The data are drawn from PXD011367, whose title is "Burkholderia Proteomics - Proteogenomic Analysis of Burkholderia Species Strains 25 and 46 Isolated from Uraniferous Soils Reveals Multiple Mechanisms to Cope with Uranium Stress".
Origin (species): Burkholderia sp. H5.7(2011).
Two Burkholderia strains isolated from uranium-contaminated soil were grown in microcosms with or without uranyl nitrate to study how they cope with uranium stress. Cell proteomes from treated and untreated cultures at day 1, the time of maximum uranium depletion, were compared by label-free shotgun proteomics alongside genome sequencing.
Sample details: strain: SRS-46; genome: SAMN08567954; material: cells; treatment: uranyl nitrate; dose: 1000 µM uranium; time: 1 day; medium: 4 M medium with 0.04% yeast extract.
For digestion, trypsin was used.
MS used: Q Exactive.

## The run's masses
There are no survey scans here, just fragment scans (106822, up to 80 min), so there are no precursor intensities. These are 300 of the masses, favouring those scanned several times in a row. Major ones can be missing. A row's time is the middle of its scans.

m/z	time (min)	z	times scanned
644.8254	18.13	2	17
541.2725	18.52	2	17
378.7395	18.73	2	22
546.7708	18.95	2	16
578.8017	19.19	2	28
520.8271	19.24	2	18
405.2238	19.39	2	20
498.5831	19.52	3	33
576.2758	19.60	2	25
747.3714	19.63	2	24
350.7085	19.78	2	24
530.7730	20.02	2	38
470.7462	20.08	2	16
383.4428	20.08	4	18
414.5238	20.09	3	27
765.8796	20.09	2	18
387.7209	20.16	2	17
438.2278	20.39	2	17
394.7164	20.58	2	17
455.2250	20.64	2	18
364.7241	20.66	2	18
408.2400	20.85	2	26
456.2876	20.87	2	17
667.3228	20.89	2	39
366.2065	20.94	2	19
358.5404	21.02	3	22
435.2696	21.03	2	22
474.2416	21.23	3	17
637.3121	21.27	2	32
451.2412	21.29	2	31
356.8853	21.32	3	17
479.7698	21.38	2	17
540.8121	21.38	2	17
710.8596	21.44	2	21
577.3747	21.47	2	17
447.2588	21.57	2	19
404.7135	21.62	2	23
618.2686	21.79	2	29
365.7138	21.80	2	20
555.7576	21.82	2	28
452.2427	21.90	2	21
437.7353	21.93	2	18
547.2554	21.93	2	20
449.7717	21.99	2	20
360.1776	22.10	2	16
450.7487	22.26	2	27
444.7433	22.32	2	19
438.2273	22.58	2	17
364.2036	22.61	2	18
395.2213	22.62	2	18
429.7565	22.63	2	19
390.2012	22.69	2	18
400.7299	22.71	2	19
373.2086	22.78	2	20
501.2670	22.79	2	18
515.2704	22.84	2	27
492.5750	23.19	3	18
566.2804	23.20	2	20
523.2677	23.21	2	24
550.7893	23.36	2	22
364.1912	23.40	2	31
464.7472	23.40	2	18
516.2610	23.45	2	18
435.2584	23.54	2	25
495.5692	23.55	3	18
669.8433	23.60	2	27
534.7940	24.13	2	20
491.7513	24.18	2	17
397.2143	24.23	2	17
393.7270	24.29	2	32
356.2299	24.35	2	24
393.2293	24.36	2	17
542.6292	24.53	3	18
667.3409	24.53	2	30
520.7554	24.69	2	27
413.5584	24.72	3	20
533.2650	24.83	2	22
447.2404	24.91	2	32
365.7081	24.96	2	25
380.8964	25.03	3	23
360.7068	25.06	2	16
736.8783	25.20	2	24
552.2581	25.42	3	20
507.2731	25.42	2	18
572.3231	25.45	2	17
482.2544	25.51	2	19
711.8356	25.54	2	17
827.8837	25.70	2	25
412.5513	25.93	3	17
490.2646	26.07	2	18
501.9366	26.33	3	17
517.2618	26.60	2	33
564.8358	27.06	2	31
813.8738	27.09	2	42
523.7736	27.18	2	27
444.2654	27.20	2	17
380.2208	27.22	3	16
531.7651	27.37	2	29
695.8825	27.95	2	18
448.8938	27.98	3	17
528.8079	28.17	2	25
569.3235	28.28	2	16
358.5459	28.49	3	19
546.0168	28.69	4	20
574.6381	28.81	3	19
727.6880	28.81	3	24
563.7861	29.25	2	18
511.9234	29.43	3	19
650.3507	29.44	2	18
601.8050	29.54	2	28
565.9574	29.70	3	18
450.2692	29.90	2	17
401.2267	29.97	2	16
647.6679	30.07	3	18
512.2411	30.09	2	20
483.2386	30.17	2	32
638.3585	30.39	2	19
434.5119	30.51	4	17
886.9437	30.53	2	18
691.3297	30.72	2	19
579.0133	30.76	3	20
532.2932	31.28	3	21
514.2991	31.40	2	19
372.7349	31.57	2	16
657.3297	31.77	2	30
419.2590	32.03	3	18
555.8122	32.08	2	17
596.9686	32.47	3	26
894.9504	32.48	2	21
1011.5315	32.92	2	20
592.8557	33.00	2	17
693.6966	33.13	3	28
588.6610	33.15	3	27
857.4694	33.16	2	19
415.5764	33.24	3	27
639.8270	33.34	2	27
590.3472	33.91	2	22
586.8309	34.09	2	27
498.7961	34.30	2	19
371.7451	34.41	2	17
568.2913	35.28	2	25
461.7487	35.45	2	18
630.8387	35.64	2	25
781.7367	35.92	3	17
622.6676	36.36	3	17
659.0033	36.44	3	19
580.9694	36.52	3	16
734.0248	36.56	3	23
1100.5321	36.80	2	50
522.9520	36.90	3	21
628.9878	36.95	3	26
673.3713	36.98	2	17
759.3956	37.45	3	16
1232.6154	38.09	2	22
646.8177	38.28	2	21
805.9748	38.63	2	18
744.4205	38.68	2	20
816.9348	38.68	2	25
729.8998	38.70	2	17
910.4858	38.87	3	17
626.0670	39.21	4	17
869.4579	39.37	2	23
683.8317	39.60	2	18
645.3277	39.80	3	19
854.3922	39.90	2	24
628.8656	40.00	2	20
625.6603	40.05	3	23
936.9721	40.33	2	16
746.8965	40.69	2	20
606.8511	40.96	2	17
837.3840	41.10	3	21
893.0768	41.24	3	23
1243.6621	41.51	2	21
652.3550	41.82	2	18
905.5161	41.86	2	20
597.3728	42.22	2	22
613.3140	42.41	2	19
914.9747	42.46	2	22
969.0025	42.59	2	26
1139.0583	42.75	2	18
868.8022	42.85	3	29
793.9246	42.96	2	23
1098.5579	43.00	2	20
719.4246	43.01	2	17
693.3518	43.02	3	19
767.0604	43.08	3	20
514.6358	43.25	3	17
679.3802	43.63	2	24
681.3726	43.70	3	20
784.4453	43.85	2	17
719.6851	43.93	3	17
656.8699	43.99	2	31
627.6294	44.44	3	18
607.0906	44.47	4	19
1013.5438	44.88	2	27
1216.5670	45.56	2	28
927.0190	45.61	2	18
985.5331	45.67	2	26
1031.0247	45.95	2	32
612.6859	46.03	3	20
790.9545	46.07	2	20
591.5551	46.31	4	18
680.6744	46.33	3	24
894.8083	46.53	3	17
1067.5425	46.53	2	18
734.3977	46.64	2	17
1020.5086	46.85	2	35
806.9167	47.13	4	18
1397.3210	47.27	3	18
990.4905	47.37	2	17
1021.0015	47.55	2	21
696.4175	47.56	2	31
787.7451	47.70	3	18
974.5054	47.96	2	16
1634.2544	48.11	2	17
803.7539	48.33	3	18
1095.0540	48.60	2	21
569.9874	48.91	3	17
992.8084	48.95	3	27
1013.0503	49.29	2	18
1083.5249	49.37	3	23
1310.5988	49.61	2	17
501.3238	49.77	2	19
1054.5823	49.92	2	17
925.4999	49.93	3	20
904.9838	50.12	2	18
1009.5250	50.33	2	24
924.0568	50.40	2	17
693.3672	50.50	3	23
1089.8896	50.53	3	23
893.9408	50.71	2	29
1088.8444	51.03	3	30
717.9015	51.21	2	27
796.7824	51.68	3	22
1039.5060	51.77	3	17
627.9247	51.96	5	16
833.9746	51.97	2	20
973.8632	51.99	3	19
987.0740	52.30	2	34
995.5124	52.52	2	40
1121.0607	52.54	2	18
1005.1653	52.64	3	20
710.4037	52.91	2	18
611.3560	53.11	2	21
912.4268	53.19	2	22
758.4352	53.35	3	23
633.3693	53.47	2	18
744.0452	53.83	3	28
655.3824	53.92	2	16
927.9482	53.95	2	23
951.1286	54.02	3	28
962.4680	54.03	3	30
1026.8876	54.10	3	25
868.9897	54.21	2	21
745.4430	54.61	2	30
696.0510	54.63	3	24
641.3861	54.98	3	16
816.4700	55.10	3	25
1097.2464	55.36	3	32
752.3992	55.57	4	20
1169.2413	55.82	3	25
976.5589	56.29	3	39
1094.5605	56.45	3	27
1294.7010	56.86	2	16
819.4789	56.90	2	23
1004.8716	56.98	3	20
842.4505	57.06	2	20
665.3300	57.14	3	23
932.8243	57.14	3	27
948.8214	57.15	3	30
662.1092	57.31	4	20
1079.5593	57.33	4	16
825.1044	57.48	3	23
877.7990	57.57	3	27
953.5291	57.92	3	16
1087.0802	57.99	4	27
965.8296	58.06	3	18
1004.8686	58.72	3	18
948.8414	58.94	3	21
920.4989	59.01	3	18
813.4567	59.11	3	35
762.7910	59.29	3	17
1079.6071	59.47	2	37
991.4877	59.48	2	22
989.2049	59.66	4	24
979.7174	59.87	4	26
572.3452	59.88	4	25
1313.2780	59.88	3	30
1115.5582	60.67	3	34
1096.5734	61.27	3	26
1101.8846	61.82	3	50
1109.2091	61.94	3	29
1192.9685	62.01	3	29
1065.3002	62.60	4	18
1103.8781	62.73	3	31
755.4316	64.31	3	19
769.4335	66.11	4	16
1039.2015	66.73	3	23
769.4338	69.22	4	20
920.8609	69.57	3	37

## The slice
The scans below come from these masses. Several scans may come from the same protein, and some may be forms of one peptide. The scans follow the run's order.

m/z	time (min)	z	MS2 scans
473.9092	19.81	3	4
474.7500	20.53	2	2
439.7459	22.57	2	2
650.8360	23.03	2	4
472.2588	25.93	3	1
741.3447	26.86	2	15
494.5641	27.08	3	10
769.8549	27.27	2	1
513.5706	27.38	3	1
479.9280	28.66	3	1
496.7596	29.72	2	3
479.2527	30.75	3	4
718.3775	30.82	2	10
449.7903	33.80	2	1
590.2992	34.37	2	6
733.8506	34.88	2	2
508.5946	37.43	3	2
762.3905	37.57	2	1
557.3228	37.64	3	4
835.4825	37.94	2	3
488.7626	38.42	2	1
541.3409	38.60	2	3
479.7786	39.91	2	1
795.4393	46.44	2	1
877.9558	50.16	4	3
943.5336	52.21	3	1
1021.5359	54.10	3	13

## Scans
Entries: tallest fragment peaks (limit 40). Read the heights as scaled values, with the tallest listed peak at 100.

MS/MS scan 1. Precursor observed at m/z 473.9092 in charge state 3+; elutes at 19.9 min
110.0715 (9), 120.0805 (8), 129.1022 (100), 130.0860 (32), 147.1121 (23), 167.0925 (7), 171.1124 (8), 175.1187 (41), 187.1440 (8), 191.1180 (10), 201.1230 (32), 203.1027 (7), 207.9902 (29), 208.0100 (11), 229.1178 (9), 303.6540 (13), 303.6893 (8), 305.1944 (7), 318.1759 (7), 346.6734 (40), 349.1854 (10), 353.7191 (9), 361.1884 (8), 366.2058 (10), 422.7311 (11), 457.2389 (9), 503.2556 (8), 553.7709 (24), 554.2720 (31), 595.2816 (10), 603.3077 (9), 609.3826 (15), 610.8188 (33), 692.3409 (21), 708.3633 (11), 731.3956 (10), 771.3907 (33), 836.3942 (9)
Candidates: not identified

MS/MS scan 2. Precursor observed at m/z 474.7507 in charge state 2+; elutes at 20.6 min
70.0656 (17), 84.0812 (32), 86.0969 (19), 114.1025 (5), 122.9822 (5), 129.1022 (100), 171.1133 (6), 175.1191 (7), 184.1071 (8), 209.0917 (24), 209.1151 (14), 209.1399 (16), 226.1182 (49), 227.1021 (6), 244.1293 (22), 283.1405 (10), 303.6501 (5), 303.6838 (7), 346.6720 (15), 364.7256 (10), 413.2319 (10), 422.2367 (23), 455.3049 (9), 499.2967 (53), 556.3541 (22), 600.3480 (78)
Candidates: no peptide assigned

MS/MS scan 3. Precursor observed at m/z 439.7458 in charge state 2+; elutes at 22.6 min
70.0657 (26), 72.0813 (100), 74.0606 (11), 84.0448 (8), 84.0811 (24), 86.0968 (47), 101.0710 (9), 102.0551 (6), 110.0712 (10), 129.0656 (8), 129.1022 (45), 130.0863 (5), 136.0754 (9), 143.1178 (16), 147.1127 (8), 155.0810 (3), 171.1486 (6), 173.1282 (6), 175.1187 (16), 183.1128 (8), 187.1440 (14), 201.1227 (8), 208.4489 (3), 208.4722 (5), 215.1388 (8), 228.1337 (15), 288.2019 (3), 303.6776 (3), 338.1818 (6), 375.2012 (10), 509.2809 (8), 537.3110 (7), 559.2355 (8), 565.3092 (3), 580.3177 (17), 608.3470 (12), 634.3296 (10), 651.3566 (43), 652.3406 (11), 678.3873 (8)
Candidates:
- AGVAAK(carb)YR (confidence 90%)
Protein: H-NS histone (BGV66_20165, A0A125CHT7, Burkholderia ubonensis)
Matched peaks: {"72.08": "immonium V", "101.07": "a2", "129.07": "b2", "136.08": "immonium Y", "175.12": "y1", "228.13": "b3", "338.18": "y2", "509.28": "y3", "580.32": "y4", "634.33": "y5-NH3", "651.36": "y5"}

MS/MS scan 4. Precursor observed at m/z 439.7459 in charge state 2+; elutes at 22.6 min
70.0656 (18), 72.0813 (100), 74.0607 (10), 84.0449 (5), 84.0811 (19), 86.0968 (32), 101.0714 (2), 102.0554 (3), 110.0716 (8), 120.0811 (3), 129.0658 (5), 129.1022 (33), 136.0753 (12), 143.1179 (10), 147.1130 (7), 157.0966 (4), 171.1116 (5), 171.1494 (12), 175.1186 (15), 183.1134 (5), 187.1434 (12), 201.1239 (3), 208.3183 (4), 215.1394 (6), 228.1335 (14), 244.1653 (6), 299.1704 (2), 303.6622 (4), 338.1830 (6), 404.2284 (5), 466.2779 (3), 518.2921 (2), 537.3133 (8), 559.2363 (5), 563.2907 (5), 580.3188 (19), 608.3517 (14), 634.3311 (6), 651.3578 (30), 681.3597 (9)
Candidates:
- AGVAAK(carb)YR (confidence 45%)
Protein: H-NS histone (BGV66_20165, A0A125CHT7, Burkholderia ubonensis), if the peptide is right
Matched peaks: {"72.08": "immonium V", "101.07": "a2", "129.07": "b2", "129.10": "int GV-CO", "136.08": "immonium Y", "143.12": "int VA-CO", "157.10": "int GV", "171.11": "int VA", "175.12": "y1", "228.13": "b3", "299.17": "b4", "338.18": "y2", "404.23": "y7++", "563.29": "y4-NH3", "580.32": "y4", "634.33": "y5-NH3", "651.36": "y5"}

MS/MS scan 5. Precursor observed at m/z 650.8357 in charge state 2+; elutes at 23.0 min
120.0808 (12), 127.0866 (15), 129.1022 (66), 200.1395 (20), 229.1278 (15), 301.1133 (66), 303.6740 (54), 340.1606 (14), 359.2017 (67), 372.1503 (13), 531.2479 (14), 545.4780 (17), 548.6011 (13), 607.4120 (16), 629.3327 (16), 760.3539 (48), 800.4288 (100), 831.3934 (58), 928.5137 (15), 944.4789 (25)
Candidates:
- KGRQWYFGMK (confidence 60%)
Protein: Hypothetical transposase of ISBce1L (tnp, B1Q2B7, Burkholderia cepacia), if the peptide is right
Matched peaks: {"120.08": "immonium F", "129.10": "y1-H2O", "831.39": "y6"}

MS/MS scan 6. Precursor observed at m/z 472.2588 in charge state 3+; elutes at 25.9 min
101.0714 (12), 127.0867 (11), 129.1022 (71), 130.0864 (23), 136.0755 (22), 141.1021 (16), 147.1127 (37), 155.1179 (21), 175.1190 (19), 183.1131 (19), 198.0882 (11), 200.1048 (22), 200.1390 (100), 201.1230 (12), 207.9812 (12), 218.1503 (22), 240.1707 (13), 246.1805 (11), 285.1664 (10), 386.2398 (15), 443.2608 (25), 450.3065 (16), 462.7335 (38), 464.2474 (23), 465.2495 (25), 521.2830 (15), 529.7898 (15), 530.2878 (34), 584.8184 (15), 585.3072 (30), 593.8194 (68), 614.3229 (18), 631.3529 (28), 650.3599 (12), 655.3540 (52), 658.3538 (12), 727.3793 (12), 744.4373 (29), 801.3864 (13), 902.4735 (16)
Candidates: not identified

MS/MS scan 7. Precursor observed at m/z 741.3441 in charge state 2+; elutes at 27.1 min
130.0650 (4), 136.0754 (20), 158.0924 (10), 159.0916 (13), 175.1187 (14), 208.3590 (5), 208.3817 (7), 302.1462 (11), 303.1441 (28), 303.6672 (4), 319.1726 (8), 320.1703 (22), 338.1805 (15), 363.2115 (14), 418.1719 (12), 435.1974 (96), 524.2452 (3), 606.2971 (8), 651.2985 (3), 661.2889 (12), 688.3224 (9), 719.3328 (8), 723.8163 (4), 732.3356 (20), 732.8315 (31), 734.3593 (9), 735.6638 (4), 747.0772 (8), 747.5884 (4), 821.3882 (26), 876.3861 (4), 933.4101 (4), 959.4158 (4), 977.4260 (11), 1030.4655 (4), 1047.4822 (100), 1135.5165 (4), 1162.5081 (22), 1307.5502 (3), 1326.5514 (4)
Candidates:
- YRDPESGATWSGR (confidence 99%)
Protein: H-NS histone (BGV66_20165, A0A125CHT7, Burkholderia ubonensis)
Matched peaks: {"136.08": "immonium Y", "158.09": "y1-NH3", "159.09": "immonium W", "175.12": "y1", "302.15": "y3-NH3", "303.14": "b2-NH3", "319.17": "y3", "320.17": "b2", "418.17": "b3-NH3", "435.20": "b3", "524.25": "y10++", "606.30": "y5", "651.30": "y12-NH3++", "661.29": "b5", "732.34": "precursor-H2O++", "732.83": "precursor-NH3++", "734.36": "y7", "821.39": "y8", "876.39": "b8", "933.41": "y9-NH3", "959.42": "b9-H2O", "977.43": "b9", "1030.47": "y10-NH3", "1047.48": "y10", "1162.51": "y11", "1307.55": "b12"}

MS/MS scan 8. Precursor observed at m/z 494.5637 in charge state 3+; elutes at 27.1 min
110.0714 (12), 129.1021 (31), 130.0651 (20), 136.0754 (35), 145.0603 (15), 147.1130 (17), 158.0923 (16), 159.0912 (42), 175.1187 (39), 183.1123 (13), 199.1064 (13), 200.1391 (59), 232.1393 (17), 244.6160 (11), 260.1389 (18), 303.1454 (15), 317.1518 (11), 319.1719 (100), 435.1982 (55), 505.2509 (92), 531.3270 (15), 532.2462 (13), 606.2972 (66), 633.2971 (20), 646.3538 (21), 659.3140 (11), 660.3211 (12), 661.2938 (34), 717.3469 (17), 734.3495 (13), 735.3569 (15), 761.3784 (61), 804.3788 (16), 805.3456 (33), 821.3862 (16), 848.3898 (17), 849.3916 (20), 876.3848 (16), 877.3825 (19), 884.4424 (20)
The same neutral mass as scan 7, in a different charge state and at about the same time. Shared peaks include that scan's b3, b5, b8, y1, y3, y5, y7 and y8.
Candidates:
- YRDPESGATWSGR (confidence 99%)
Protein: H-NS histone (BGV66_20165, A0A125CHT7, Burkholderia ubonensis)
Matched peaks: {"136.08": "immonium Y", "145.06": "int SG", "158.09": "y1-NH3", "159.09": "immonium W", "175.12": "y1", "232.14": "y2", "244.62": "y4-NH3++", "303.15": "b2-NH3", "319.17": "y3", "435.20": "b3", "505.25": "y4", "532.25": "b4", "606.30": "y5", "633.30": "a5", "661.29": "b5", "734.35": "y7", "805.35": "b7", "821.39": "y8", "848.39": "a8", "876.38": "b8"}

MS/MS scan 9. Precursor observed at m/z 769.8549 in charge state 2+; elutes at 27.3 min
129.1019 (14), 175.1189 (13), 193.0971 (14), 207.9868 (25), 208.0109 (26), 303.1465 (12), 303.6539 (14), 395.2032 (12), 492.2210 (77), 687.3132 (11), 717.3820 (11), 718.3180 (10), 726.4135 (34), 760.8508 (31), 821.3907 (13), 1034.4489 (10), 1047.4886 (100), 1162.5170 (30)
Candidates:
- (cam)-YRDPESGATWSGR (confidence 35%)
Protein: H-NS histone (BGV66_20165, A0A125CHT7, Burkholderia ubonensis), if the peptide is right
Matched peaks: {"175.12": "y1", "193.10": "a1", "492.22": "b3", "718.32": "b5", "760.85": "precursor-H2O++", "821.39": "y8", "1034.45": "b9", "1047.49": "y10", "1162.52": "y11"}

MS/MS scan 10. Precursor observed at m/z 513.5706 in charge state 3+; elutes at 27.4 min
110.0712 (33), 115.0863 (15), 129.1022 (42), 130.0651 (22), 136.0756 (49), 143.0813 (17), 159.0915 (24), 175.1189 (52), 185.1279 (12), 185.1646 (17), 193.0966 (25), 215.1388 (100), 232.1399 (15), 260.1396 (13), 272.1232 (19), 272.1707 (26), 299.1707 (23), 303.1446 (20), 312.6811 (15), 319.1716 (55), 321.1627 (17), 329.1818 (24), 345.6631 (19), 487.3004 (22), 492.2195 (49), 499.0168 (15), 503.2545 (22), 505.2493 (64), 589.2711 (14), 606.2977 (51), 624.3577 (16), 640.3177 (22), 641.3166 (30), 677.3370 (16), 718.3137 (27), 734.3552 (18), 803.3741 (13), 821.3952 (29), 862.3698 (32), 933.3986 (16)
Candidates:
- (cam)-YRDPESGATWSGR (confidence 45%)
- YRD(cam)PESGATWSGR (confidence 30%)
Protein: H-NS histone (BGV66_20165, A0A125CHT7, Burkholderia ubonensis), if the peptide is right
Matched peaks (first sequence): {"136.08": "immonium Y", "159.09": "immonium W", "175.12": "y1", "193.10": "a1", "232.14": "y2", "319.17": "y3", "492.22": "b3", "505.25": "y4", "589.27": "b4", "606.30": "y5", "677.34": "y6", "718.31": "b5", "734.36": "y7", "803.37": "y8-H2O", "821.40": "y8", "862.37": "b7", "933.40": "b8"}

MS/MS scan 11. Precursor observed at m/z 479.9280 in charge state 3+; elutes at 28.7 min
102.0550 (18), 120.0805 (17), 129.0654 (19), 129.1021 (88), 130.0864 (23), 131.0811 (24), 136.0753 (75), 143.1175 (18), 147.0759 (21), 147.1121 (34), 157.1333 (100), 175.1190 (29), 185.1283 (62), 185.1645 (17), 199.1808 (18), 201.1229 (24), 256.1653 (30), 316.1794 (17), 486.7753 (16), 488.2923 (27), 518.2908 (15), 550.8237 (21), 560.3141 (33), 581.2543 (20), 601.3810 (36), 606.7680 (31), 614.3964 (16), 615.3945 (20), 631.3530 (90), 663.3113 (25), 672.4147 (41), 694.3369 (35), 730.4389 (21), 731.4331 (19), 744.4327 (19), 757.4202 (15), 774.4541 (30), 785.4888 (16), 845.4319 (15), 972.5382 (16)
Candidates:
- SSYKDLLAQREK (confidence 99%)
Protein: H-NS histone (BGV66_20165, A0A125CHT7, Burkholderia ubonensis)
Matched peaks: {"102.06": "immonium E", "129.10": "y1-H2O", "130.09": "y1-NH3", "136.08": "immonium Y", "147.08": "a2", "147.11": "y1", "316.18": "y5++", "486.78": "y8++", "550.82": "y9++", "560.31": "y4", "581.25": "b5", "631.35": "y5", "694.34": "b6", "744.43": "y6", "972.54": "y8"}

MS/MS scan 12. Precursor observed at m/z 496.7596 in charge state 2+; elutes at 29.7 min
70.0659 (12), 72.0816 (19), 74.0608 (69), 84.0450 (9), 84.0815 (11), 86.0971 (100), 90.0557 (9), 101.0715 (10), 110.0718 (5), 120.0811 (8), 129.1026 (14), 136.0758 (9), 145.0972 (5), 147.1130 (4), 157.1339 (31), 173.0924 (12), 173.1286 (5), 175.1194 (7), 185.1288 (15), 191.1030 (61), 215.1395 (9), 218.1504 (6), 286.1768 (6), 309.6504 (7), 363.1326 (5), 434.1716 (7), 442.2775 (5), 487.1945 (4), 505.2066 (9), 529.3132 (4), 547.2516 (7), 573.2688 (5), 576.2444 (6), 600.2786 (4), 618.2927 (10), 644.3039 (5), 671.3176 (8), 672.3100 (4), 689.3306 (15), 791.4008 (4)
Candidates:
- LASM(ox)QAALTA (confidence 99%)
Protein: ATP synthase subunit delta (atpH, A0A2S8IYN7, Burkholderia cepacia)
Matched peaks: {"74.06": "immonium T", "84.05": "immonium Q-NH3", "86.10": "immonium L/I", "90.06": "y1", "101.07": "immonium Q", "157.13": "a2", "173.09": "y2-H2O", "185.13": "b2", "191.10": "y2", "215.14": "int LT", "286.18": "y3-H2O", "363.13": "int SM(ox)Q", "434.17": "int ASM(ox)Q", "547.25": "b5", "600.28": "b6-H2O", "618.29": "b6", "671.32": "b7-H2O", "672.31": "b7-NH3", "689.33": "b7"}

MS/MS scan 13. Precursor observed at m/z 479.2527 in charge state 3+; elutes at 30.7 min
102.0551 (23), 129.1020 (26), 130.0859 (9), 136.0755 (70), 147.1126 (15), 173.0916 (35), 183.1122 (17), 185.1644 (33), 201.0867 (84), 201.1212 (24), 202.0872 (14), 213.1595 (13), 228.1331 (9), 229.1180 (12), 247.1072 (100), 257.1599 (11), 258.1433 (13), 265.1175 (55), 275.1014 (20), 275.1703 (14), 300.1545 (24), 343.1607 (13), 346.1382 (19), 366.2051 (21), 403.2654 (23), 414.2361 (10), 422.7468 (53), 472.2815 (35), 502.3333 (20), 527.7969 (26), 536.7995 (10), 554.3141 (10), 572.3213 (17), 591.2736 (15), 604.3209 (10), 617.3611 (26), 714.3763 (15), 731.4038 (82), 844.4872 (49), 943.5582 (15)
Candidates:
- EYAEVLNDVKQK (confidence 99%)
Protein: H-NS histone (BGV66_20165, A0A125CHT7, Burkholderia ubonensis)
Matched peaks: {"102.06": "a1", "129.10": "y1-H2O", "130.09": "y1-NH3", "136.08": "immonium Y", "147.11": "y1", "173.09": "int AE-CO", "185.16": "int VL-CO", "201.09": "int AE", "201.12": "int EV-CO", "213.16": "int VL", "228.13": "int LN", "229.12": "int EV", "257.16": "y2-H2O", "258.14": "y2-NH3", "265.12": "a2", "275.10": "b2-H2O", "275.17": "y2", "300.15": "int AEV", "343.16": "int LND", "346.14": "b3-H2O", "366.21": "y6++", "403.27": "y3", "414.24": "y7-NH3++", "422.75": "y7++", "472.28": "y8++", "502.33": "y4", "527.80": "y9-H2O++", "536.80": "y9++", "572.32": "y10++", "617.36": "y5", "714.38": "y6-NH3", "731.40": "y6", "844.49": "y7", "943.56": "y8"}

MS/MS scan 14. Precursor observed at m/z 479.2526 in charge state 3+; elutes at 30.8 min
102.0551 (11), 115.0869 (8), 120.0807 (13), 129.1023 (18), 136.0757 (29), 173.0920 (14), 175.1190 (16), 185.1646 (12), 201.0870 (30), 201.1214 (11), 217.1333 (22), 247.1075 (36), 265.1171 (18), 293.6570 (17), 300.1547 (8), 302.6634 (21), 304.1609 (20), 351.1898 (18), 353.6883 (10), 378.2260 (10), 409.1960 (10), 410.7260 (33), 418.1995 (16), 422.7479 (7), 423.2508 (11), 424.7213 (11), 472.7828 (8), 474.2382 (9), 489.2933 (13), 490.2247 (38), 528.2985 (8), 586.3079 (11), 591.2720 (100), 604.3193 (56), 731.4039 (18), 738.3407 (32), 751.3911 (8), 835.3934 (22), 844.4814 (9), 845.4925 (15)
The same precursor as scan 13 and at about the same time. Recurring here: that scan's y6, y7 and y7++.
Candidates:
- EYAEVLNDVKQK (confidence 60%)
Protein: H-NS histone (BGV66_20165, A0A125CHT7, Burkholderia ubonensis), if the peptide is right
Matched peaks: {"102.06": "a1", "129.10": "y1-H2O", "136.08": "immonium Y", "265.12": "a2", "422.75": "y7++", "528.30": "y9-NH3++", "731.40": "y6", "844.48": "y7"}
Probable second peptide in the scan: RFGKDPFTGEER (3+), giving y1 175.12, y2 304.16, b4 489.29, y4 490.22, y5 591.27, b5 604.32, y6 738.34, y7 835.39

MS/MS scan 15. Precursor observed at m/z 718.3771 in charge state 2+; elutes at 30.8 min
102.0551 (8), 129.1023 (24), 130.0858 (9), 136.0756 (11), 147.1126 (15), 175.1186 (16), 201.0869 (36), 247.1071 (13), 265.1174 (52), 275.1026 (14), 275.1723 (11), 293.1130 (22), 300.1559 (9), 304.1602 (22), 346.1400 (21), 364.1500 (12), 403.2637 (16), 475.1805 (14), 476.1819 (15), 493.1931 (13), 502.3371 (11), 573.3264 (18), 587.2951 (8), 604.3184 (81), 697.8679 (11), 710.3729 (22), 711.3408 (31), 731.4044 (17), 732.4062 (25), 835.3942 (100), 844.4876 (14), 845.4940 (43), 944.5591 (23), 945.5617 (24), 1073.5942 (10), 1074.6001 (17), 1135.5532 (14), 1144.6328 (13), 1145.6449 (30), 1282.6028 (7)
The same neutral mass as scan 13, in a different charge state and at about the same time. Recurring here: that scan's y1, y2, y3, y4, y6 and y7.
Candidates:
- EYAEVLNDVKQK (confidence 99%)
Protein: H-NS histone (BGV66_20165, A0A125CHT7, Burkholderia ubonensis)
Matched peaks: {"102.06": "a1", "129.10": "y1-H2O", "130.09": "y1-NH3", "136.08": "immonium Y", "147.11": "y1", "265.12": "a2", "275.10": "b2-H2O", "275.17": "y2", "293.11": "b2", "300.16": "int AEV", "346.14": "b3-H2O", "364.15": "b3", "403.26": "y3", "475.18": "b4-H2O", "493.19": "b4", "502.34": "y4", "731.40": "y6", "844.49": "y7"}

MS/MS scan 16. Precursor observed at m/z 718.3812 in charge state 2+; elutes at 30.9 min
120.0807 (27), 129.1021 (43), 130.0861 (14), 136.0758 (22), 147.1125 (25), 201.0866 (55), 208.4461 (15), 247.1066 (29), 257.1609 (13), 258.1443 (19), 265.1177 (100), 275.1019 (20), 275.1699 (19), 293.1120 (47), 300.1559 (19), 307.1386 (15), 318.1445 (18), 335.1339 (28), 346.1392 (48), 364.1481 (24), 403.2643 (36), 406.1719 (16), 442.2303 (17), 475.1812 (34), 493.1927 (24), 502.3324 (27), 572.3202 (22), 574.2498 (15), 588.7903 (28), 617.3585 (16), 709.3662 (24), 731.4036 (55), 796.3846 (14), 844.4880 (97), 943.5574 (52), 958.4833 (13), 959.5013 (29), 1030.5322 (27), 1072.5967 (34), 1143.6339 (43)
Same precursor as scan 15 and at about the same time. The peaks in common include scan 15's b3, b4, y1, y2, y3, y4, y6 and y7.
Candidates:
- EYAEVLNDVKQK (confidence 99%)
Protein: H-NS histone (BGV66_20165, A0A125CHT7, Burkholderia ubonensis)
Matched peaks: {"129.10": "y1-H2O", "130.09": "y1-NH3", "136.08": "immonium Y", "147.11": "y1", "201.09": "int AE", "257.16": "y2-H2O", "258.14": "y2-NH3", "265.12": "a2", "275.10": "b2-H2O", "275.17": "y2", "293.11": "b2", "300.16": "int AEV", "346.14": "b3-H2O", "364.15": "b3", "403.26": "y3", "442.23": "int VLND", "475.18": "b4-H2O", "493.19": "b4", "502.33": "y4", "572.32": "y10++", "574.25": "b5-H2O", "617.36": "y5", "709.37": "precursor-H2O++", "731.40": "y6", "844.49": "y7", "943.56": "y8", "1072.60": "y9", "1143.63": "y10"}

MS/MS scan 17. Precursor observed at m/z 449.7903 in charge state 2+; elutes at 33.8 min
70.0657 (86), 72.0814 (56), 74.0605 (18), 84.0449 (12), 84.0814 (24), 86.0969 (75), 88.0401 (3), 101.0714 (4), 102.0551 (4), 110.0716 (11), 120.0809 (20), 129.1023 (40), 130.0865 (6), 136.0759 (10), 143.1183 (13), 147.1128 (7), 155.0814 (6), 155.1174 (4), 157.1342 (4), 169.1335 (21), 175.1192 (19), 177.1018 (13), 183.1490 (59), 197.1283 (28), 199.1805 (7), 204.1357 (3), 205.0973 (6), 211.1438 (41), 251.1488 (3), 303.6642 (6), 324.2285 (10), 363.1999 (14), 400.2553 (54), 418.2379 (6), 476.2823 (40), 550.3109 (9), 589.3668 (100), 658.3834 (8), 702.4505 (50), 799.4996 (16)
Candidates:
- VPIILTSR (confidence 99%)
Protein: Phosphate acetyltransferase (WI38_30010, A0A117XAB4, Burkholderia ubonensis)
Matched peaks: {"70.07": "immonium P", "72.08": "immonium V", "74.06": "immonium T", "86.10": "immonium L/I", "169.13": "a2", "175.12": "y1", "183.15": "int PI-CO", "197.13": "b2", "211.14": "int PI", "324.23": "int PII", "363.20": "y3", "400.26": "y7++", "476.28": "y4", "589.37": "y5", "702.45": "y6", "799.50": "y7"}

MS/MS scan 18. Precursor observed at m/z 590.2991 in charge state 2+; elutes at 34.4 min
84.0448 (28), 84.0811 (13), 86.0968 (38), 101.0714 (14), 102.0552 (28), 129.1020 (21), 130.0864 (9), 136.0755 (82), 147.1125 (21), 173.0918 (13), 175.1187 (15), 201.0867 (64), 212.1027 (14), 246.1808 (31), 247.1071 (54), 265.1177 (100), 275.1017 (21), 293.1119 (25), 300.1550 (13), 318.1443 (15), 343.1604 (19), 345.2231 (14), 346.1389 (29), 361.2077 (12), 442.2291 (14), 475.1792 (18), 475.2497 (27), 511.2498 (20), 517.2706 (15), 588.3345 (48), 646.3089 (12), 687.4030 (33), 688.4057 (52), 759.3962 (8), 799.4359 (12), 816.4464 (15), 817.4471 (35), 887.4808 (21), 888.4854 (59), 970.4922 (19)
Compared with scan 13, the neutral mass is about 256.15 Da lighter. Recurring here: scan 13's y1. Shifted by that mass: that scan's y4 to 246.18 (y2 here), y5 to 361.21 (y3 here), y6 to 475.25 (y4 here), y7 to 588.33 (y5 here), y8 to 687.40 (y6 here).
Candidates:
- EYAEVLNDVK (confidence 99%)
Protein: H-NS histone (BGV66_20165, A0A125CHT7, Burkholderia ubonensis)
Matched peaks: {"84.04": "immonium E-H2O", "84.08": "immonium K-NH3", "86.10": "immonium L/I", "102.06": "a1", "129.10": "y1-H2O", "130.09": "y1-NH3", "136.08": "immonium Y", "147.11": "y1", "173.09": "int AE-CO", "201.09": "int AE", "246.18": "y2", "265.12": "a2", "275.10": "b2-H2O", "293.11": "b2", "300.16": "int AEV", "343.16": "int LND", "346.14": "b3-H2O", "361.21": "y3", "442.23": "int VLND", "475.18": "b4-H2O", "475.25": "y4", "588.33": "y5", "687.40": "y6", "816.45": "y7", "887.48": "y8"}

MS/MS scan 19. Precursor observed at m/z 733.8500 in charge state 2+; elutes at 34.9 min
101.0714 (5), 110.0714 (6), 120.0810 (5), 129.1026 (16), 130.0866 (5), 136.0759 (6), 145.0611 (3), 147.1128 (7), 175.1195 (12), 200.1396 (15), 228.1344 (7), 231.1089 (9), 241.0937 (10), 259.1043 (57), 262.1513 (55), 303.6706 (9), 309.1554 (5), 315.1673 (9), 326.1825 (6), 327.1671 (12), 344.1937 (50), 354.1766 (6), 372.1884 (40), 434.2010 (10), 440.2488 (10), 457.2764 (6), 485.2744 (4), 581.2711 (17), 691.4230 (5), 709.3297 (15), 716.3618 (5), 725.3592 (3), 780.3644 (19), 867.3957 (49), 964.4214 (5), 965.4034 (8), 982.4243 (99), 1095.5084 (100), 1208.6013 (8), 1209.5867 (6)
Candidates:
- GSNIIDSAQFGDSR (confidence 99%)
Protein: Formyltetrahydrofolate deformylase (purU, A0AB74CZM1, Burkholderia ubonensis)
Matched peaks: {"101.07": "immonium Q", "120.08": "immonium F", "145.06": "b2", "175.12": "y1", "200.14": "int NI-CO", "228.13": "int NI", "231.11": "a3", "241.09": "b3-H2O", "259.10": "b3", "262.15": "y2", "315.17": "int SNI", "344.19": "a4", "354.18": "b4-H2O", "372.19": "b4", "434.20": "y4", "457.28": "a5", "485.27": "b5", "581.27": "y5", "709.33": "y6", "780.36": "y7", "867.40": "y8", "964.42": "y9-H2O", "965.40": "y9-NH3", "982.42": "y9", "1095.51": "y10", "1208.60": "y11"}

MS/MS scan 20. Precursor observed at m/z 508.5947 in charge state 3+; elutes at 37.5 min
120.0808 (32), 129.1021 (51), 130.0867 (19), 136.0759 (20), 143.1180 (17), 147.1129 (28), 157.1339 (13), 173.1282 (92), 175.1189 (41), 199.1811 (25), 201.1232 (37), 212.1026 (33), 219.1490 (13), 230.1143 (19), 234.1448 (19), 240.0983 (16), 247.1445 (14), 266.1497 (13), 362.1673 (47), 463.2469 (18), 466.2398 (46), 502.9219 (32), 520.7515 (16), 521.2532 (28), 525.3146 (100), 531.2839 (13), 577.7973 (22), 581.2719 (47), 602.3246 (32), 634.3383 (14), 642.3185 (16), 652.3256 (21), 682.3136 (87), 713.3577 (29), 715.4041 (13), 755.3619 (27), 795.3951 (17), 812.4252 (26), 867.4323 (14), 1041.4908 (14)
Candidates:
- TVQTVEALTDQYR (confidence 99%)
Protein: Phosphohistidine phosphatase SixA (sixA, A0A102U7X4, Burkholderia cepacia)
Matched peaks: {"136.08": "immonium Y", "173.13": "a2", "175.12": "y1", "201.12": "b2", "466.24": "y3", "502.92": "precursor-NH3+++", "581.27": "y4", "682.31": "y5", "795.40": "y6"}

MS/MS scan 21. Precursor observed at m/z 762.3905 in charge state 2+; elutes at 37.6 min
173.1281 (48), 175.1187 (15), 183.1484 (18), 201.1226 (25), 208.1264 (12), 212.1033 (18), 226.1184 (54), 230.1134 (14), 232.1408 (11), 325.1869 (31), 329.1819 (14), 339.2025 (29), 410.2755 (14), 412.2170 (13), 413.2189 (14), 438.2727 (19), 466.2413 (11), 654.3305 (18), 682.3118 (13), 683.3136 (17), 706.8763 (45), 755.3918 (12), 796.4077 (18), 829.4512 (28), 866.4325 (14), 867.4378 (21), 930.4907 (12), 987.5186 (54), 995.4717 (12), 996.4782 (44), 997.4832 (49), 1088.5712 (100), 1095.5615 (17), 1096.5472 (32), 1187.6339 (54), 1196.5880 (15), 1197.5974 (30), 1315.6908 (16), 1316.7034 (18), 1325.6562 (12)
Same neutral mass as scan 20, in a different charge state and at about the same time. Shared peaks include that scan's b2, y1, y3 and y5.
Candidates:
- TVQTVEALTDQYR (confidence 99%)
Protein: Phosphohistidine phosphatase SixA (sixA, A0A102U7X4, Burkholderia cepacia)
Matched peaks: {"173.13": "a2", "175.12": "y1", "201.12": "b2", "329.18": "b3", "412.22": "b4-H2O", "466.24": "y3", "682.31": "y5", "866.43": "y7", "995.47": "y8"}

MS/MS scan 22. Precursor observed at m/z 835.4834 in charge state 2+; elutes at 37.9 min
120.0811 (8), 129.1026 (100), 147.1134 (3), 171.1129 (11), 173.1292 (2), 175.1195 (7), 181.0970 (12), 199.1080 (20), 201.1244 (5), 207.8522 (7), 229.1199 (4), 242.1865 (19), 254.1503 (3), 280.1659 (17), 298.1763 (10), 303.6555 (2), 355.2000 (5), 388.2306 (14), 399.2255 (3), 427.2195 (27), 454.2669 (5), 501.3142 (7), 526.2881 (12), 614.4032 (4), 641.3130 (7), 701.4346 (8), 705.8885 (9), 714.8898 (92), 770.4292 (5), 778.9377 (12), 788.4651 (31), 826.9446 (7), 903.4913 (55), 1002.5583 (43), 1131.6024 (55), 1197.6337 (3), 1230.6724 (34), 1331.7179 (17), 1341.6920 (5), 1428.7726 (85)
Candidates:
- LKPTVEVDSSLIGGVR (confidence 99%)
Protein: ATP synthase subunit delta (atpH, A0A2S8IYN7, Burkholderia cepacia)
Matched peaks: {"171.11": "int IG", "173.13": "int TV-CO", "175.12": "y1", "181.10": "int PT-H2O", "199.11": "int PT", "201.12": "int TV", "229.12": "int VE", "242.19": "b2", "280.17": "int PTV-H2O", "298.18": "int PTV", "388.23": "y4", "427.22": "int PTVE", "501.31": "y5", "526.29": "int PTVEV", "614.40": "y6", "641.31": "int PTVEVD", "701.43": "y7", "705.89": "y14-H2O++", "714.89": "y14++", "770.43": "y15-NH3++", "778.94": "y15++", "788.47": "y8", "903.49": "y9", "1002.56": "y10", "1131.60": "y11", "1230.67": "y12", "1331.72": "y13", "1428.77": "y14"}

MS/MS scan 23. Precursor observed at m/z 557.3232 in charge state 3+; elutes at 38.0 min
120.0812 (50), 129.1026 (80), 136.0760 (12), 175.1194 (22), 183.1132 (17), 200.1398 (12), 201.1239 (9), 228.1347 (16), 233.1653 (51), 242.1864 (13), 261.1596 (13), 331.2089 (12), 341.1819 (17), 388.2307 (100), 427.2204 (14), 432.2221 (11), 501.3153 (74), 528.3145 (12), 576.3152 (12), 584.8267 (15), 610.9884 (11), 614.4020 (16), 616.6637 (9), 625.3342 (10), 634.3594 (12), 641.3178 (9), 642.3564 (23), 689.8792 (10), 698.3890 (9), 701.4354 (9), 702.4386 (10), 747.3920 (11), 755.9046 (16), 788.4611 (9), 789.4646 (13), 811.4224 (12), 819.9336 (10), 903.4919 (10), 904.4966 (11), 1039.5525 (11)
Same neutral mass as scan 22, in a different charge state and at about the same time. Recurring here: that scan's b2, y1, y4, y5, y6, y7, y8 and y9.
Candidates:
- LKPTVEVDSSLIGGVR (confidence 99%)
Protein: ATP synthase subunit delta (atpH, A0A2S8IYN7, Burkholderia cepacia)
Matched peaks: {"175.12": "y1", "228.13": "int IGG", "242.19": "b2", "331.21": "y3", "388.23": "y4", "427.22": "int PTVE", "501.32": "y5", "576.32": "b11-H2O++", "614.40": "y6", "641.32": "int PTVEVD", "689.88": "b14-H2O++", "701.44": "y7", "788.46": "y8", "903.49": "y9"}

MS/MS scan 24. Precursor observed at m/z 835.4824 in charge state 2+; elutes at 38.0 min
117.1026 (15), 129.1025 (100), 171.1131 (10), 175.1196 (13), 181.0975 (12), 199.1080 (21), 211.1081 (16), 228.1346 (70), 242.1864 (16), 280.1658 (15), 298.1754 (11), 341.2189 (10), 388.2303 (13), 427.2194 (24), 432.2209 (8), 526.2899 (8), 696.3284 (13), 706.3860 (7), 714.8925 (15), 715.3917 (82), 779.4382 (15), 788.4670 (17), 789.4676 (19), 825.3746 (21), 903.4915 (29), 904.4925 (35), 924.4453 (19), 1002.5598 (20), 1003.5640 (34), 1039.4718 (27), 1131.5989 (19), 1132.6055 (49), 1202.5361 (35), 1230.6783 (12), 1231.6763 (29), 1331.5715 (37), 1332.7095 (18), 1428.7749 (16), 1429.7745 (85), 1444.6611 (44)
The same precursor as scan 22 and at about the same time. Shared peaks include scan 22's y4, y8, y9, y10, y11, y12, y14 and y14++.
Candidates:
- LKPTVEVDSSLIGGVR (confidence 99%)
Protein: ATP synthase subunit delta (atpH, A0A2S8IYN7, Burkholderia cepacia)
Matched peaks: {"175.12": "y1", "242.19": "b2", "388.23": "y4", "706.39": "y14-NH3++", "714.89": "y14++", "788.47": "y8", "903.49": "y9", "1002.56": "y10", "1131.60": "y11", "1230.68": "y12", "1428.77": "y14"}
Probable second peptide in the scan: VQIEYDVETYGAER (2+), giving b2 228.13, b3 341.22, y4 432.22, y6 696.33, y7 825.37, y8 924.45, y9 1039.47, y10 1202.54, y11 1331.57, y12 1444.66

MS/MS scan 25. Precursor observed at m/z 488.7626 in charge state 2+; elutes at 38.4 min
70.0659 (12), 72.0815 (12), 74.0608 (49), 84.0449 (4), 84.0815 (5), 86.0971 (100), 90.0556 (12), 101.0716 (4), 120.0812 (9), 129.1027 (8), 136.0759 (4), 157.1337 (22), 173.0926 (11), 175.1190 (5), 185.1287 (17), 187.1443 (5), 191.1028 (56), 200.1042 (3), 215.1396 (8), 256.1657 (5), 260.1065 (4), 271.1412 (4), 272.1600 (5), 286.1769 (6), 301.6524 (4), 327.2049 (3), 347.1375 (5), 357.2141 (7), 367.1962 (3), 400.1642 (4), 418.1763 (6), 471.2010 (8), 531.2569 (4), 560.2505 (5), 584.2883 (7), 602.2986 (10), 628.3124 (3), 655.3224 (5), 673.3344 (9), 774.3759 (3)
Relative to scan 12, this peptide measures about 15.99 Da lighter. Shared peaks include scan 12's b2, y1 and y2. Shifted by that mass: that scan's b5 to 531.26, b6 to 602.30, b7 to 673.33.
Candidates:
- LASMQAALTA (confidence 99%)
Protein: ATP synthase subunit delta (atpH, A0A2S8IYN7, Burkholderia cepacia)
Matched peaks: {"74.06": "immonium T", "84.04": "immonium Q-NH3", "86.10": "immonium L/I", "90.06": "y1", "101.07": "immonium Q", "157.13": "a2", "173.09": "y2-H2O", "185.13": "b2", "187.14": "int LT-CO", "191.10": "y2", "200.10": "int QA", "215.14": "int LT", "256.17": "int AAL", "260.11": "int MQ", "271.14": "int QAA", "272.16": "b3", "286.18": "y3-H2O", "347.14": "int SMQ", "357.21": "y4-H2O", "418.18": "int ASMQ", "531.26": "b5", "584.29": "b6-H2O", "602.30": "b6", "655.32": "b7-H2O", "673.33": "b7", "774.38": "y8-H2O"}

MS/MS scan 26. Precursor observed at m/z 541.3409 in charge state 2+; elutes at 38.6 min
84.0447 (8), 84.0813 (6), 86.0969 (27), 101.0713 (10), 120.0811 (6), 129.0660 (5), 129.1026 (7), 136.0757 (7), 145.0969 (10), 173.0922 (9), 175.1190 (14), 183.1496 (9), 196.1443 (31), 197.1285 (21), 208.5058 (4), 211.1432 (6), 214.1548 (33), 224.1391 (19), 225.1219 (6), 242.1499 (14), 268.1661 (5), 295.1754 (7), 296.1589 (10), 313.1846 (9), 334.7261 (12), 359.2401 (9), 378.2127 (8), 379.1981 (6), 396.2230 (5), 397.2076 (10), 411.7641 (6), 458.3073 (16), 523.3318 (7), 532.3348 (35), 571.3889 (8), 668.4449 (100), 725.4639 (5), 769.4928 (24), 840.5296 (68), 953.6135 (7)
Candidates:
- QLATPIVALR (confidence 99%)
Protein: 2-alkenal reductase (C5615_18975, A0A2S8IPG1, Burkholderia cepacia)
Matched peaks: {"84.04": "immonium Q-NH3", "86.10": "immonium L/I", "101.07": "a1", "145.10": "int AT-CO", "173.09": "int AT", "175.12": "y1", "183.15": "int PI-CO", "211.14": "int PI", "214.15": "a2", "224.14": "b2-H2O", "225.12": "b2-NH3", "242.15": "b2", "295.18": "b3-H2O", "296.16": "b3-NH3", "313.18": "b3", "334.73": "y6++", "359.24": "y3", "396.22": "b4-H2O", "397.21": "b4-NH3", "411.76": "y8-H2O++", "458.31": "y4", "532.33": "precursor-H2O++", "571.39": "y5", "668.44": "y6", "769.49": "y7", "840.53": "y8", "953.61": "y9"}

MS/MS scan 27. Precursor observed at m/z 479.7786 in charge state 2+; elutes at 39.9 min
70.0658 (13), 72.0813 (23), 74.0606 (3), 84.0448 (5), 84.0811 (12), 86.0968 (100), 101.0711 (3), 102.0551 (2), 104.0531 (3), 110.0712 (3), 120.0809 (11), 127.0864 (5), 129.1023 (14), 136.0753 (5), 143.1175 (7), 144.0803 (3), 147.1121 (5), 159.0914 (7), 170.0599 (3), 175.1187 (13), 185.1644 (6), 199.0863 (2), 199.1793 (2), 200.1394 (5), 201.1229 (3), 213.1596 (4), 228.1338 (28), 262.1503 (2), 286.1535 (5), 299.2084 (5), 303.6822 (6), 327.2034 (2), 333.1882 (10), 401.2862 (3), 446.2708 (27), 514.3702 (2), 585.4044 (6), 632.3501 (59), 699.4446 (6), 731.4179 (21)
Candidates:
- GGIVWLASR (confidence 99%)
Protein: Phosphohistidine phosphatase SixA (sixA, A0A102U7X4, Burkholderia cepacia)
Matched peaks: {"72.08": "immonium V", "86.10": "immonium L/I", "159.09": "immonium W", "175.12": "y1", "185.16": "int IV-CO", "200.14": "a3", "213.16": "int IV", "228.13": "b3", "262.15": "y2", "286.15": "int VW", "299.21": "a4", "327.20": "b4", "333.19": "y3", "446.27": "y4", "632.35": "y5", "731.42": "y6"}

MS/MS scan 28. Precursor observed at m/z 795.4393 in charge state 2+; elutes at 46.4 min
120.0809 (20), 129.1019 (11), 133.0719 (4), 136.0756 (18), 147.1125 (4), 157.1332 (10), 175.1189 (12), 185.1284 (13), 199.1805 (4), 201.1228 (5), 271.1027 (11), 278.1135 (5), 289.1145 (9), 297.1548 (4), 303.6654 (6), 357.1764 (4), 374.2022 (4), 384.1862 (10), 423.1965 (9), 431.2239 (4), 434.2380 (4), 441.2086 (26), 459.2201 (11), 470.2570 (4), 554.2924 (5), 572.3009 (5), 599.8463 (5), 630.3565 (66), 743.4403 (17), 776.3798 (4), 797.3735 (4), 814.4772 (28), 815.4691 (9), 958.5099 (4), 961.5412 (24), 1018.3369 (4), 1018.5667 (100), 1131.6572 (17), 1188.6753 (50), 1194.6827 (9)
Candidates:
- SGGSLGIGFAIPVSTAR (confidence 99%)
Protein: 2-alkenal reductase (C5615_18975, A0A2S8IPG1, Burkholderia cepacia)
Matched peaks: {"120.08": "immonium F", "157.13": "int AI-CO", "175.12": "y1", "185.13": "int AI", "201.12": "int SL", "271.10": "b4-H2O", "289.11": "b4", "384.19": "b5-H2O", "431.22": "a6", "434.24": "y4", "441.21": "b6-H2O", "459.22": "b6", "554.29": "b7-H2O", "572.30": "b7", "630.36": "y6", "743.44": "y7", "814.48": "y8", "961.54": "y9", "1018.57": "y10", "1131.66": "y11", "1188.68": "y12"}

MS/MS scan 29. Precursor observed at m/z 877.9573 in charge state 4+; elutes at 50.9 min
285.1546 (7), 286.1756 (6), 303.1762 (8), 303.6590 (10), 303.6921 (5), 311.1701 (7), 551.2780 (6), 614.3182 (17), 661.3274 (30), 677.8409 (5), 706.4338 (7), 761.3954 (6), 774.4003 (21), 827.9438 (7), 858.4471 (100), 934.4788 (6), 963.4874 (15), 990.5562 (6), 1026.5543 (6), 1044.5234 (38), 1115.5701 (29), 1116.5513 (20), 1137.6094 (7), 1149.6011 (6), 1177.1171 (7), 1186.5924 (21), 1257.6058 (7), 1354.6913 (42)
Candidates: none found

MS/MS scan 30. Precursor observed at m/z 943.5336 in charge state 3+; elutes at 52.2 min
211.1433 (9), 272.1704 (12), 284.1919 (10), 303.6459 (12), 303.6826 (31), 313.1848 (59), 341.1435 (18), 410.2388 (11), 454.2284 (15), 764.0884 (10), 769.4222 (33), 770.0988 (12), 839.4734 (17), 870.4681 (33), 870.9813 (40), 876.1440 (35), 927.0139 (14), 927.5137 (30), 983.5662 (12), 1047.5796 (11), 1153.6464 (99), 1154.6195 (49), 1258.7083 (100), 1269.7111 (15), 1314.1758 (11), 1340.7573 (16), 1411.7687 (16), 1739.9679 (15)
Candidates:
- AIQPLPDQLISQIAAGEVVERPASVVK (confidence 90%)
Protein: DNA mismatch repair protein MutL (mutL, A0ABM6NT90, Burkholderia cepacia)
Matched peaks: {"211.14": "int PL", "313.18": "b3", "341.14": "int PDQ", "410.24": "b4", "454.23": "int LPDQ", "839.47": "y24+++", "927.01": "y18++", "927.51": "y18++ isotope", "983.57": "y19++", "1047.58": "y20++", "1153.65": "y22++", "1154.62": "b22-H2O++", "1258.71": "y24++", "1269.71": "y12", "1340.76": "y13", "1411.77": "y14", "1739.97": "y17"}

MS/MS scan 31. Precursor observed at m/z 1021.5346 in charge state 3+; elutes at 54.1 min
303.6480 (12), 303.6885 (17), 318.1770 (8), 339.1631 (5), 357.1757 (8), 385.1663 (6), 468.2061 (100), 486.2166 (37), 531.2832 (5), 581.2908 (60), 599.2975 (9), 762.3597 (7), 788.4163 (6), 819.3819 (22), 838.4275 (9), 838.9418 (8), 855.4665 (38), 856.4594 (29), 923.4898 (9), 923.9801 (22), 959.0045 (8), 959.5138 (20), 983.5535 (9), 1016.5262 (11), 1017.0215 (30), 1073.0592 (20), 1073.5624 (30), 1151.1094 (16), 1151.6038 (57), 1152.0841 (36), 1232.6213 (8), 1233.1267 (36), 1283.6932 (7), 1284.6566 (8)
Candidates: no reliable match

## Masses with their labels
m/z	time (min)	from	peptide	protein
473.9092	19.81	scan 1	no label	-
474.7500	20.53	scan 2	no label	-
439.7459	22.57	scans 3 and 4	AGVAAK(carb)YR	H-NS histone (A0A125CHT7)
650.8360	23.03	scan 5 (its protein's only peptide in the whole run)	KGRQWYFGMK (uncertain)	tnp, if the peptide is right (rests on one peptide)
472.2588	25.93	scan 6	no label	-
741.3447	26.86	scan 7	YRDPESGATWSGR	H-NS histone (A0A125CHT7)
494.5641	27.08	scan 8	YRDPESGATWSGR	H-NS histone (A0A125CHT7)
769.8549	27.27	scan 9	(cam)-YRDPESGATWSGR (only a guess)	H-NS histone (A0A125CHT7), if the peptide is right
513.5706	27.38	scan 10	(cam)-YRDPESGATWSGR (only a guess)	H-NS histone (A0A125CHT7), if the peptide is right
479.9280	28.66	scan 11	SSYKDLLAQREK	H-NS histone (A0A125CHT7)
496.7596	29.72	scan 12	LASM(ox)QAALTA	atpH
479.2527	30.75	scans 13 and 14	EYAEVLNDVKQK	H-NS histone (A0A125CHT7)
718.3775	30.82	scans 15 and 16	EYAEVLNDVKQK	H-NS histone (A0A125CHT7)
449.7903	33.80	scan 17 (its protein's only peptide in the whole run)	VPIILTSR	Phosphate acetyltransferase (A0A117XAB4) (rests on one peptide)
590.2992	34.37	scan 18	EYAEVLNDVK	H-NS histone (A0A125CHT7)
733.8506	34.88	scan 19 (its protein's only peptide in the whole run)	GSNIIDSAQFGDSR	purU (rests on one peptide)
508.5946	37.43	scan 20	TVQTVEALTDQYR	sixA
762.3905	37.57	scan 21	TVQTVEALTDQYR	sixA
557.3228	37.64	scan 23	LKPTVEVDSSLIGGVR	atpH
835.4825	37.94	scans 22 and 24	LKPTVEVDSSLIGGVR	atpH
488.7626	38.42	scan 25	LASMQAALTA	atpH
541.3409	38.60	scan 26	QLATPIVALR	2-alkenal reductase (A0A2S8IPG1)
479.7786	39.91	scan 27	GGIVWLASR	sixA
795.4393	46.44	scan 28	SGGSLGIGFAIPVSTAR	2-alkenal reductase (A0A2S8IPG1)
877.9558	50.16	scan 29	no label	-
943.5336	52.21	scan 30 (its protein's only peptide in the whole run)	AIQPLPDQLISQIAAGEVVERPASVVK	mutL (rests on one peptide)
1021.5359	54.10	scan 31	no label	-

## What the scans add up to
- Scans 3, 7, 8, 11, 13, 15, 16 and 18: 5 peptides of H-NS histone (BGV66_20165, A0A125CHT7, Burkholderia ubonensis). These scans cover residues 2-13, 25-36 and 62-80 of its 97 residues. Scans 4, 9, 10 and 14 may belong here too.
- Scans 12, 22, 23, 24 and 25: 2 peptides of ATP synthase subunit delta (atpH, A0A2S8IYN7, Burkholderia cepacia). These scans cover residues 139-154 and 170-179 of its 179 residues.
- Scans 20, 21 and 27: 2 peptides of Phosphohistidine phosphatase SixA (sixA, A0A102U7X4, Burkholderia cepacia). These scans cover residues 57-69 and 126-134 of its 153 residues.
- Scans 26 and 28: 2 peptides of 2-alkenal reductase (C5615_18975, A0A2S8IPG1, Burkholderia cepacia). These scans cover residues 40-49 and 260-276 of its 401 residues.